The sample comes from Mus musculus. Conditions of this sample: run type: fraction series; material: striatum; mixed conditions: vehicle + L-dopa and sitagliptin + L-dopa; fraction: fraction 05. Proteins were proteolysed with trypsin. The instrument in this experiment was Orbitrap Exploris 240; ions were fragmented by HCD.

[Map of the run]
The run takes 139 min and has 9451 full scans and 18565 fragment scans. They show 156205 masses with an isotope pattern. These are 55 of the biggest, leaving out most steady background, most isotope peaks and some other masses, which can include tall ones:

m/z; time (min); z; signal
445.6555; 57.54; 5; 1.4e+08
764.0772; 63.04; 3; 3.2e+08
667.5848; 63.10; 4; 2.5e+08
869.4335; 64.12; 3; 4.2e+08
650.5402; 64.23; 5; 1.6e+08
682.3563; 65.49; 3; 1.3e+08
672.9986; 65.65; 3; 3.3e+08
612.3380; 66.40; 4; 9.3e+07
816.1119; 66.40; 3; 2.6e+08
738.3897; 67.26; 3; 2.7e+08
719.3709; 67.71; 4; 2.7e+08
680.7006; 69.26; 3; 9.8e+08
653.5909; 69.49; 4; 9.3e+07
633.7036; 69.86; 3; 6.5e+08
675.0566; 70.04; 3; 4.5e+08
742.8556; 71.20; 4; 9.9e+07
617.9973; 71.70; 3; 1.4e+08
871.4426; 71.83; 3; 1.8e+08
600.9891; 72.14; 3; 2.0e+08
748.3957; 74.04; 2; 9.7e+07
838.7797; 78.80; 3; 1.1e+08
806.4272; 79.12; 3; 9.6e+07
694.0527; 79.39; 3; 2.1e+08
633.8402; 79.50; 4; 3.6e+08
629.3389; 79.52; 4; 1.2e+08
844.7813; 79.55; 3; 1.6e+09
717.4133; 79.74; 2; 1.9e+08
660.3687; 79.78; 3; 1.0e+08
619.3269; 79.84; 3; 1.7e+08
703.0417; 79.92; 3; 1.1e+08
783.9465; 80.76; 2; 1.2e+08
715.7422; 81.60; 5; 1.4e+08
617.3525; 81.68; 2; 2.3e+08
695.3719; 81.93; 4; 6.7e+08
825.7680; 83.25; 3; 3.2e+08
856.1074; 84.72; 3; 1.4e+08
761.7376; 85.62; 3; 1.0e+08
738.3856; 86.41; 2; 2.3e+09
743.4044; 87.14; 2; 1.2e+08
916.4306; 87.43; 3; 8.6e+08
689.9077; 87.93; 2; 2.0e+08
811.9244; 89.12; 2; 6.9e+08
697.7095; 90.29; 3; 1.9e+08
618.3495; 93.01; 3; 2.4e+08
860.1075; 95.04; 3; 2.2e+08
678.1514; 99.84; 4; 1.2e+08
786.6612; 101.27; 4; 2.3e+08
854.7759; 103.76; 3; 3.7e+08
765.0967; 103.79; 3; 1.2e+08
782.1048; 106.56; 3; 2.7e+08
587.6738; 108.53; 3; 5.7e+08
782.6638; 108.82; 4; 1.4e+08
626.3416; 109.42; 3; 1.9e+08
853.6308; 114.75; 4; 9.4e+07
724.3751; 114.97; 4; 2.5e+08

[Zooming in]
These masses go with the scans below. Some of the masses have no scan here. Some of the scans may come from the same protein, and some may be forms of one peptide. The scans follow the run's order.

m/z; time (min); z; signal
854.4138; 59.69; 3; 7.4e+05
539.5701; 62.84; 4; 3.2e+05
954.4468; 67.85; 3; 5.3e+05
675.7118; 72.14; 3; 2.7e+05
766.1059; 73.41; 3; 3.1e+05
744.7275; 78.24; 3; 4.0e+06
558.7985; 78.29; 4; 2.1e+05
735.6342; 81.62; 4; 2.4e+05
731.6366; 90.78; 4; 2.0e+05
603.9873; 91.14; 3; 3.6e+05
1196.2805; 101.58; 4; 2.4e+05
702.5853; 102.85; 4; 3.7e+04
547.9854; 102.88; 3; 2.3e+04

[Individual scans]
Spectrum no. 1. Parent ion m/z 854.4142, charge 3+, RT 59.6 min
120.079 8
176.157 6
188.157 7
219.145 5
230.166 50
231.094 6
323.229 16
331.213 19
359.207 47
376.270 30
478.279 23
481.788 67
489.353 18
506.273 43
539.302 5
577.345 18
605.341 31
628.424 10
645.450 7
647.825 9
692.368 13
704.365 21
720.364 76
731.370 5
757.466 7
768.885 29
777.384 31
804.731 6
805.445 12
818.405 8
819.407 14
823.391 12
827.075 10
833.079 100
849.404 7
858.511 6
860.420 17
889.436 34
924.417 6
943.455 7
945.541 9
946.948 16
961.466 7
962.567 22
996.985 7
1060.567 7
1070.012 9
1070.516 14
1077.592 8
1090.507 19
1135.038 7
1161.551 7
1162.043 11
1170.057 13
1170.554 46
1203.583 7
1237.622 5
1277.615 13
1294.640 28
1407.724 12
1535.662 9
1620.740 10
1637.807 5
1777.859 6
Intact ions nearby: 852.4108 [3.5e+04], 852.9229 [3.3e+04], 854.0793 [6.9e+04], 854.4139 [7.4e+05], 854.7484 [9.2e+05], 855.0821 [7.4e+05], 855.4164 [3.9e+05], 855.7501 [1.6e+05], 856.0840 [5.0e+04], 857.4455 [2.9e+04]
Possible identities:
1) [+229.1629]-EFVDGM[+15.9949]TELGC[+57.0215]DSTERLK[+229.1629] 99%
From: DCN1-like protein 2 (Dcun1d2, Q8BZJ7)
Peak assignments: 120.079 (immonium F); 230.166 (intact tag); 231.094 (internal TE); 323.229 (y3(2+)); 331.213 (a1); 359.207 (b1); 376.270 (y1); 478.279 (a2); 481.788 (y6(2+)); 489.353 (y2); 506.273 (b2); 539.302 (y7(2+)); 577.345 (a3); 605.341 (b3); 628.424 (y3-17); 645.450 (y3); 647.825 (y9(2+)); 692.368 (a4); 704.365 (y10(2+)); 720.364 (b4); 757.466 (y4-17); 768.885 (y11(2+)); 777.384 (b5); 819.407 (y12(2+)); 833.079 (parent-64(3+)); 858.511 (y5-17); 860.420 (b6-64); 924.417 (b6); 945.541 (y6-17); 961.466 (b7-64); 962.567 (y6); 1060.567 (y7-17); 1077.592 (y7); 1090.507 (b8-64); 1203.583 (b9-64); 1237.622 (y8); 1277.615 (y9-17); 1294.640 (y9); 1407.724 (y10); 1535.662 (b12-64); 1637.807 (y12); 1777.859 (y14-64)

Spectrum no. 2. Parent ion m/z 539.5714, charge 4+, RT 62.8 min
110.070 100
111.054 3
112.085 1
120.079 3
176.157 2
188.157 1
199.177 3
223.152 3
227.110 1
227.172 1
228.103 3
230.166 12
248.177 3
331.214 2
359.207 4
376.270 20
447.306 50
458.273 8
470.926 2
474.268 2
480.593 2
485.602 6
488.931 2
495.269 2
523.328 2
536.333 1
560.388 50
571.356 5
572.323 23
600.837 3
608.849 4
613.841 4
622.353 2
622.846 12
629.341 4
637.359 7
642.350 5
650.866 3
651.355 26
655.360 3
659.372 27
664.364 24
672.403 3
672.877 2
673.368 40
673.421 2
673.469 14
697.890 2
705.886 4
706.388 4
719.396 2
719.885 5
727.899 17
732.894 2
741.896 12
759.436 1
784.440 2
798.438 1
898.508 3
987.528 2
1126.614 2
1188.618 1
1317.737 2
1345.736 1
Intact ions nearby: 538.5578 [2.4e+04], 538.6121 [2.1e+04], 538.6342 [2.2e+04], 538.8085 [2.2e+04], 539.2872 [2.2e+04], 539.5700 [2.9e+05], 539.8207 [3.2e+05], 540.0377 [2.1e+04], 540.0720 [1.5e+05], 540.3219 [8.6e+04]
Possible identities:
1) [+229.1629]-EVLTSRLDTTHLLAK[+229.1629] 99%
From: Epimerase family protein SDR39U1 (Sdr39u1, Q5M8N4)
Peak assignments: 110.070 (immonium H); 112.085 (immonium R-17); 199.177 (internal LL-28); 227.172 (internal LL); 230.166 (intact tag); 331.214 (a1); 359.207 (b1); 376.270 (y1); 447.306 (y2); 458.273 (b2); 560.388 (y3); 571.356 (b3); 572.323 (b8(2+)); 613.841 (b9-18(2+)); 622.846 (b9(2+)); 664.364 (b10-18(2+)); 672.403 (b4); 673.368 (b10(2+)); 673.469 (y4); 732.894 (b11-18(2+)); 741.896 (b11(2+)); 759.436 (b5); 784.440 (y12-17(2+)); 798.438 (b12(2+)); 898.508 (b6-17); 1126.614 (b8-17); 1317.737 (a10); 1345.736 (b10)

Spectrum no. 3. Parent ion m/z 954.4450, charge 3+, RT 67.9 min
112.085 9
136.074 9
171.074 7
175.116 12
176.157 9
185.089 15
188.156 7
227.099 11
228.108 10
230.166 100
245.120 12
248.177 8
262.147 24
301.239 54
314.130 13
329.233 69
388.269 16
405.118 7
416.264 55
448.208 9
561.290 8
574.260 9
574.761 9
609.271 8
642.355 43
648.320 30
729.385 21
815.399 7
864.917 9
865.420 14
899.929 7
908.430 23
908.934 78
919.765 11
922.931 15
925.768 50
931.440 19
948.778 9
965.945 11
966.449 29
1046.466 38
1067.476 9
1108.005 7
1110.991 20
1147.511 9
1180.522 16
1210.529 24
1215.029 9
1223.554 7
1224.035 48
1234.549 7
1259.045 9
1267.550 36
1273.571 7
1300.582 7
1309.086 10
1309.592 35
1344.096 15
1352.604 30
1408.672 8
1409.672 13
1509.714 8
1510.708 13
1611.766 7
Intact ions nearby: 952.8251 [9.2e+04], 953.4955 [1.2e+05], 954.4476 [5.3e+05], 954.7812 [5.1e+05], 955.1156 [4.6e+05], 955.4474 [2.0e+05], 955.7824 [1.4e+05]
Possible identities:
1) [+229.1629]-VSPESSDDTSTTVVYRMESLGERS 99%
From: Isoform 2 of Glutaminase kidney isoform, mitochondrial (Gls, D3Z7P3-2)
Peak assignments: 112.085 (immonium R-17); 136.074 (immonium Y); 185.089 (internal SP); 227.099 (internal PE); 230.166 (intact tag); 245.120 (y2-17); 262.147 (y2); 301.239 (a1); 314.130 (internal SPE); 329.233 (b1); 388.269 (a2); 405.118 (internal SSDD); 416.264 (b2); 448.208 (y4); 561.290 (y5); 642.355 (b4); 648.320 (y6); 729.385 (b5); 899.929 (y16-17(2+)); 908.430 (y16(2+)); 931.440 (b7); 948.778 (parent-17(3+)); 965.945 (y17(2+)); 1046.466 (b8); 1147.511 (b9); 1210.529 (y10-17); 1215.029 (y22-17(2+)); 1234.549 (b10); 1309.592 (y11-17); 1408.672 (y12-17); 1409.672 (y12-17 iso1); 1509.714 (y13-17); 1510.708 (y13-17 iso1)

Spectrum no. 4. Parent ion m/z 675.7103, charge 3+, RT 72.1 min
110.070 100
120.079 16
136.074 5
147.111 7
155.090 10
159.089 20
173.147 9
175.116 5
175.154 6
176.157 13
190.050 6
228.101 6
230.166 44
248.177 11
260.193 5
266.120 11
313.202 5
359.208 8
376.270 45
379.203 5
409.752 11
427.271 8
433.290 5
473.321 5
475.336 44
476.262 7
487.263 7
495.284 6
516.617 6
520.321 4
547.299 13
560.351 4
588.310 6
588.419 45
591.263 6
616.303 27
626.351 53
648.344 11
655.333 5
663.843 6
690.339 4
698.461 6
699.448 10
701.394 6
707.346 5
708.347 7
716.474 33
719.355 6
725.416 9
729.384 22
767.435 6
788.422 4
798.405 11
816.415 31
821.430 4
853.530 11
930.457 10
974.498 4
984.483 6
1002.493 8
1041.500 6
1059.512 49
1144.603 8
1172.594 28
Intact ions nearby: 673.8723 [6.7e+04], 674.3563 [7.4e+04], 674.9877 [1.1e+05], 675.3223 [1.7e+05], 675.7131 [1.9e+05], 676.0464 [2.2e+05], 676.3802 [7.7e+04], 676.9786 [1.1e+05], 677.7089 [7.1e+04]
Possible identities:
1) [+229.1629]-EQELSWGLHQIVK[+229.1629] 99%
From: N-terminal kinase-like protein (Scyl1, Q9EQC5)
Peak assignments: 110.070 (immonium H); 159.089 (immonium W); 230.166 (intact tag); 266.120 (internal HQ); 359.208 (b1); 376.270 (y1); 379.203 (internal LHQ); 427.271 (y5(2+)); 475.336 (y2); 487.263 (b2); 588.310 (a3); 588.419 (y3); 616.303 (b3); 655.333 (b9(2+)); 698.461 (y4-18); 699.448 (y4-17); 701.394 (a4); 716.474 (y4); 719.355 (b10(2+)); 729.384 (b4); 788.422 (a5); 798.405 (b5-18); 816.415 (b5); 853.530 (y5); 974.498 (a6); 984.483 (b6-18); 1002.493 (b6); 1041.500 (b7-18); 1059.512 (b7); 1144.603 (a8); 1172.594 (b8)

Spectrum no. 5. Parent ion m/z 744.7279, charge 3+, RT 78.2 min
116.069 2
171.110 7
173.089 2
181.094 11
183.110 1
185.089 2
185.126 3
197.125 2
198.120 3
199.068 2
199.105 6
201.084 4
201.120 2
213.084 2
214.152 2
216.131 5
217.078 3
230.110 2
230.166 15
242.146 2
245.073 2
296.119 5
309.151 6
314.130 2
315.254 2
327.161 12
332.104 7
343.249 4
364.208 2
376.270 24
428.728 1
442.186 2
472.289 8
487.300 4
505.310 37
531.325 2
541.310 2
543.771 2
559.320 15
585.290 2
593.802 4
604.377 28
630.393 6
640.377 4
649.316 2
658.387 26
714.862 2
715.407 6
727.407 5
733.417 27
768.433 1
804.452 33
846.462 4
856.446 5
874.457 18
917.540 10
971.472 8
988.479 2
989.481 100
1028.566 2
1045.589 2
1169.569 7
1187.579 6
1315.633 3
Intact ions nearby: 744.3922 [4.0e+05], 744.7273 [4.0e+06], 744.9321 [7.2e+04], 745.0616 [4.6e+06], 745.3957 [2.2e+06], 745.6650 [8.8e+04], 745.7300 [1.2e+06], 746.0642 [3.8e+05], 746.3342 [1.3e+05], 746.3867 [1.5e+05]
Possible identities:
1) [+229.1629]-LESVSEDPTQLAEVEK[+229.1629] 99%
From: N-terminal kinase-like protein (Scyl1, Q9EQC5)
Peak assignments: 171.110 (internal PT-28); 173.089 (internal AE-28); 181.094 (internal PT-18); 185.089 (internal DP-28); 185.126 (internal LA); 199.068 (internal ES-18); 199.105 (internal PT); 201.084 (internal AE); 213.084 (internal DP); 214.152 (internal QL-28); 217.078 (internal ES); 230.110 (internal TQ); 230.166 (intact tag); 242.146 (internal QL); 245.073 (internal ED); 296.119 (internal DPT-18); 309.151 (internal PTQ-18); 314.130 (internal DPT); 315.254 (a1); 327.161 (internal PTQ); 332.104 (internal SED); 343.249 (b1); 376.270 (y1); 442.186 (internal DPTQ); 472.289 (b2); 487.300 (y2-18); 505.310 (y2); 531.325 (a3); 541.310 (b3-18); 559.320 (b3); 604.377 (y3); 630.393 (a4); 640.377 (b4-18); 658.387 (b4); 715.407 (y4-18); 727.407 (b5-18); 733.417 (y4); 804.452 (y5); 846.462 (a6); 856.446 (b6-18); 874.457 (b6); 917.540 (y6); 971.472 (b7-18); 989.481 (b7); 1028.566 (y7-17); 1045.589 (y7); 1169.569 (b9-18); 1187.579 (b9); 1315.633 (b10)

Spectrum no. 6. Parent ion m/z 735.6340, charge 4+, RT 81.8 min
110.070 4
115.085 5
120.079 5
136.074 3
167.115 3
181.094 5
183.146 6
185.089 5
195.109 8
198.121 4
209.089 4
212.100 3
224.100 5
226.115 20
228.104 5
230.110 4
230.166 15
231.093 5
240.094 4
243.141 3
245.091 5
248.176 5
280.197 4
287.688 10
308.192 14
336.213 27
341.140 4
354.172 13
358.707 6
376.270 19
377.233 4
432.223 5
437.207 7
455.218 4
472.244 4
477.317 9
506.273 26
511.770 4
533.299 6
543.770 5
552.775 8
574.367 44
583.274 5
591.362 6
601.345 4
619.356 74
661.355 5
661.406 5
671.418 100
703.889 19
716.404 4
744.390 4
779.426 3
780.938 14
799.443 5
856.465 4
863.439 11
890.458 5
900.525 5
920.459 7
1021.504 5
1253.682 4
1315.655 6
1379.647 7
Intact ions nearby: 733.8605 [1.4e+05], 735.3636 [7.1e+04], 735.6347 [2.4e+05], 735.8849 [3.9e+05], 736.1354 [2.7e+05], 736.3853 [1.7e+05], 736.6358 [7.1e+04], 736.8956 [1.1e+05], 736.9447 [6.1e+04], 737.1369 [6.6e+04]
Possible identities:
1) [+229.1629]-FELPM[+15.9949]GTTEQPPLPQQTQPPTK[+229.1629] 99%
From: Cleavage and polyadenylation specificity factor subunit 4 (Cpsf4, Q8BQZ5)
Peak assignments: 120.079 (immonium F); 167.115 (internal PP-28); 195.109 (internal PP); 198.121 (internal QP-28); 212.100 (internal QT-18); 226.115 (internal QP); 230.110 (internal QT); 230.166 (intact tag); 231.093 (internal TE); 245.091 (internal PM[+15.9949]); 287.688 (y3(2+)); 308.192 (internal PPL); 336.213 (y4(2+)); 354.172 (internal PQQ); 376.270 (y1); 377.233 (b1); 455.218 (internal PQQT); 477.317 (y2); 506.273 (b2); 533.299 (internal PPLPQ); 574.367 (y3); 583.274 (internal PQQTQ); 591.362 (a3); 601.345 (b3-18); 619.356 (b3); 661.355 (internal PPLPQQ); 671.418 (y4); 716.404 (b4); 780.938 (y12(2+)); 799.443 (b5-64); 856.465 (b6-64); 863.439 (b5); 900.525 (y6); 920.459 (b6); 1021.504 (b7); 1253.682 (y9); 1315.655 (b10-64); 1379.647 (b10)

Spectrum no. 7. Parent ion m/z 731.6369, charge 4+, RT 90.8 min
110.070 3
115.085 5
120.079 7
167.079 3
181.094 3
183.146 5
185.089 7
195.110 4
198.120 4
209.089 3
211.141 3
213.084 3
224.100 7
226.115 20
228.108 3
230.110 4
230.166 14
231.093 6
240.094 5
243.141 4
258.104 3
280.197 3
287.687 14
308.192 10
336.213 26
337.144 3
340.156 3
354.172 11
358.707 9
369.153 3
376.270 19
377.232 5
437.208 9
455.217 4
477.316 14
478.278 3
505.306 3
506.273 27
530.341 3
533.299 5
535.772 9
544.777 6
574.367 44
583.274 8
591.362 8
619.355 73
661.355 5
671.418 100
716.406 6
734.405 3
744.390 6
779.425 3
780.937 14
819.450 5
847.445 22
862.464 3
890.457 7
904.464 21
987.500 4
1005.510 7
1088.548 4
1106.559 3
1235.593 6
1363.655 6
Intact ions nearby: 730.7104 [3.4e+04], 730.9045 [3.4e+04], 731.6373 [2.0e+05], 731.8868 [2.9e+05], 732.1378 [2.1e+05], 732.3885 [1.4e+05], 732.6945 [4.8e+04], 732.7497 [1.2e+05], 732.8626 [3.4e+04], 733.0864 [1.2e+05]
Relative to scan 6, the neutral mass is about 15.99 Da lighter. The peaks in common include that scan's b4, y1, y2, y3, y3(2+), y4, y4(2+) and y12(2+). Shifted by that mass: that scan's b5 to 847.445, b6 to 904.464, b7 to 1005.510, b10 to 1363.655.
Possible identities:
1) [+229.1629]-FELPMGTTEQPPLPQQTQPPTK[+229.1629] 99%
From: Cleavage and polyadenylation specificity factor subunit 4 (Cpsf4, Q8BQZ5)
Peak assignments: 120.079 (immonium F); 183.146 (internal LP-28); 195.110 (internal PP); 198.120 (internal QP-28); 211.141 (internal LP); 213.084 (internal TE-18); 226.115 (internal QP); 230.110 (internal QT); 230.166 (intact tag); 231.093 (internal TE); 240.094 (internal EQ-18); 258.104 (internal EQ); 287.687 (y3(2+)); 308.192 (internal PPL); 336.213 (y4(2+)); 354.172 (internal PQQ); 376.270 (y1); 377.232 (b1); 455.217 (internal PQQT); 477.316 (y2); 478.278 (a2); 506.273 (b2); 533.299 (internal PPLPQ); 574.367 (y3); 583.274 (internal PQQTQ); 591.362 (a3); 619.355 (b3); 661.355 (internal PPLPQQ); 671.418 (y4); 716.406 (b4); 780.937 (y12(2+)); 819.450 (a5); 847.445 (b5); 904.464 (b6); 987.500 (b7-18); 1005.510 (b7); 1088.548 (b8-18); 1106.559 (b8); 1235.593 (b9); 1363.655 (b10)

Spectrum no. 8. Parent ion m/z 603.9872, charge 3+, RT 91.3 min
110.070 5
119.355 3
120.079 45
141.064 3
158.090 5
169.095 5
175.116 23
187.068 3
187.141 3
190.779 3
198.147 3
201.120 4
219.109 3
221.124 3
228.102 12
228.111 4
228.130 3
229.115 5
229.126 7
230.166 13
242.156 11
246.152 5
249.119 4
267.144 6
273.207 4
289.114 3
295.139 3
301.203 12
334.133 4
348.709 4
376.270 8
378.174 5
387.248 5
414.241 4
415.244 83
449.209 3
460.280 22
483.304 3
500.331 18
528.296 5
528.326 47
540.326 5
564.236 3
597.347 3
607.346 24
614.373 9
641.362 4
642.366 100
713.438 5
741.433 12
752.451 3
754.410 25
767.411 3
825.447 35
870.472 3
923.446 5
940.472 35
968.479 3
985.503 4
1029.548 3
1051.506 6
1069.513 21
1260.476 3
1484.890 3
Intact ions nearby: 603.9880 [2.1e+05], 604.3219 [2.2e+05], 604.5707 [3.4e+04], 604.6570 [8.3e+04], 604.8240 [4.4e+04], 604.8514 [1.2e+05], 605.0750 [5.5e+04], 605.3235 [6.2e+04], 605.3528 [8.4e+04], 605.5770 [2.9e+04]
Possible identities:
1) [+229.1629]-ANINVEN[+0.9840]AFFTLAR 99%
From: Ras-related protein Rab-8A (Rab8a, P55258)
Peak assignments: 120.079 (immonium F); 158.090 (y1-17); 175.116 (y1); 187.068 (internal N[+0.9840]A); 201.120 (internal VE-28); 219.109 (internal AF); 221.124 (internal FT-28); 228.130 (internal NI); 229.115 (internal VE); 229.126 (y2-17); 230.166 (intact tag); 246.152 (y2); 249.119 (internal FT); 267.144 (internal FF-28); 273.207 (a1); 295.139 (internal FF); 301.203 (b1); 334.133 (internal N[+0.9840]AF); 387.248 (a2); 415.244 (b2); 460.280 (y4); 500.331 (a3); 528.326 (b3); 607.346 (y5); 614.373 (a4); 642.366 (b4); 713.438 (a5); 741.433 (b5); 754.410 (y6); 825.447 (y7); 870.472 (b6); 923.446 (y8-17); 940.472 (y8); 968.479 (b7-17); 985.503 (b7); 1051.506 (y9-18); 1069.513 (y9)

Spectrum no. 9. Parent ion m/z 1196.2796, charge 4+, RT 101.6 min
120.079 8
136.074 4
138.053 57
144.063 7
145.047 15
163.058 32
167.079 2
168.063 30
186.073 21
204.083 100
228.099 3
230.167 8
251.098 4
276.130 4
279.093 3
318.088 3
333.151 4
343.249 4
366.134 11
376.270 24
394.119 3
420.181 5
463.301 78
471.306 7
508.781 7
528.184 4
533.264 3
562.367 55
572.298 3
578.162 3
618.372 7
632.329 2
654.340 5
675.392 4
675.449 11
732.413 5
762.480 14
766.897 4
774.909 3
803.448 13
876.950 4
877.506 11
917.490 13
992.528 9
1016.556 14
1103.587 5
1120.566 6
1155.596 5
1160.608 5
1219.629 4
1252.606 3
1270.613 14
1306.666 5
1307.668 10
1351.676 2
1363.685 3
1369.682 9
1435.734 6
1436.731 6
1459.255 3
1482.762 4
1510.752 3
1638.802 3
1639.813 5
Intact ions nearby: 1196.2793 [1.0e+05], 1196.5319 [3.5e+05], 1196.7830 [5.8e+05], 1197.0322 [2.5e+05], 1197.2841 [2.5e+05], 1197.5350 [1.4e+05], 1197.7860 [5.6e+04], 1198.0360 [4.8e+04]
Possible identities: unknown

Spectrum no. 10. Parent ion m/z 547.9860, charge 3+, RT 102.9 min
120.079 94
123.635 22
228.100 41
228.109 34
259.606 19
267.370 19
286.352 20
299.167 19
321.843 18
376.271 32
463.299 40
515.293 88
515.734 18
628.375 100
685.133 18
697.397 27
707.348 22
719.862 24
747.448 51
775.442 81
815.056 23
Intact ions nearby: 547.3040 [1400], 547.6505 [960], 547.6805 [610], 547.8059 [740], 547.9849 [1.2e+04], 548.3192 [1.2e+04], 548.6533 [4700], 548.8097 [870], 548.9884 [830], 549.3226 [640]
Possible identities:
1) [+229.1629]-IGDLFVASFSK[+229.1629] 99%
From: Rho guanine nucleotide exchange factor 10-like protein (Arhgef10l, A2AWP8)
Peak assignments: 120.079 (immonium F); 376.271 (y1); 463.299 (y2); 515.293 (b3); 628.375 (b4); 697.397 (y4); 747.448 (a5); 775.442 (b5)

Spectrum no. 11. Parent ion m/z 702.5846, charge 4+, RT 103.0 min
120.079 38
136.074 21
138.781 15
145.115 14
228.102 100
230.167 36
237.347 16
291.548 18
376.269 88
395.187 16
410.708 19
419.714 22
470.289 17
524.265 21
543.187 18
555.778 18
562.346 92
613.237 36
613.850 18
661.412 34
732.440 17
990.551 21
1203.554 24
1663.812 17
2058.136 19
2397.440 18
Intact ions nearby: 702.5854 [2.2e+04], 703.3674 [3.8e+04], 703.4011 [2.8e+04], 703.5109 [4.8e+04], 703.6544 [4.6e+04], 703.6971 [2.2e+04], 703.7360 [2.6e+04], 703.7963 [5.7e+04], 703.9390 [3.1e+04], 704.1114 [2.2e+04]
Possible identities:
1) [+229.1629]-FM[+15.9949]VQSM[+15.9949]FAPPDTSDMEAVWK[+229.1629] 85%
From: Vesicle-associated membrane protein-associated protein B (Vapb, Q9QY76)
Peak assignments: 120.079 (immonium F); 230.167 (intact tag); 376.269 (y1); 524.265 (b2); 562.346 (y2); 613.237 (internal PPDTSD); 661.412 (y3); 1203.554 (b8)

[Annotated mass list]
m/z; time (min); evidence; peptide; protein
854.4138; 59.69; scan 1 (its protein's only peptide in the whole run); [+229.1629]-EFVDGM[+15.9949]TELGC[+57.0215]DSTERLK[+229.1629]; Dcun1d2 (rests on one peptide)
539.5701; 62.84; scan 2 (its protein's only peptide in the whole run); [+229.1629]-EVLTSRLDTTHLLAK[+229.1629]; Sdr39u1 (rests on one peptide)
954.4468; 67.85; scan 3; [+229.1629]-VSPESSDDTSTTVVYRMESLGERS; Gls
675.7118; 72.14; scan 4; [+229.1629]-EQELSWGLHQIVK[+229.1629]; Scyl1
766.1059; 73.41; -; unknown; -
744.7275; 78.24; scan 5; [+229.1629]-LESVSEDPTQLAEVEK[+229.1629]; Scyl1
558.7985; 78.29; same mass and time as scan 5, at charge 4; [+229.1629]-LESVSEDPTQLAEVEK[+229.1629]; Scyl1
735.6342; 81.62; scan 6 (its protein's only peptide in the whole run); [+229.1629]-FELPM[+15.9949]GTTEQPPLPQQTQPPTK[+229.1629]; Cpsf4 (rests on one peptide)
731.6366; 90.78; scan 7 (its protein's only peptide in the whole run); [+229.1629]-FELPMGTTEQPPLPQQTQPPTK[+229.1629]; Cpsf4 (rests on one peptide)
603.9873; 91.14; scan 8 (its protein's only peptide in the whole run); [+229.1629]-ANINVEN[+0.9840]AFFTLAR; Rab8a (rests on one peptide)
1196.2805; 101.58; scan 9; unknown; -
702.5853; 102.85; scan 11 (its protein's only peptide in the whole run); [+229.1629]-FM[+15.9949]VQSM[+15.9949]FAPPDTSDMEAVWK[+229.1629]; Vapb (rests on one peptide)
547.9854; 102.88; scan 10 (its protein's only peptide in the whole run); [+229.1629]-IGDLFVASFSK[+229.1629]; Arhgef10l (rests on one peptide)

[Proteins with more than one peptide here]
- Scans 4 and 5: 2 peptides of N-terminal kinase-like protein (Scyl1, Q9EQC5). These scans cover residues 114-126 and 537-552 of its 806 residues.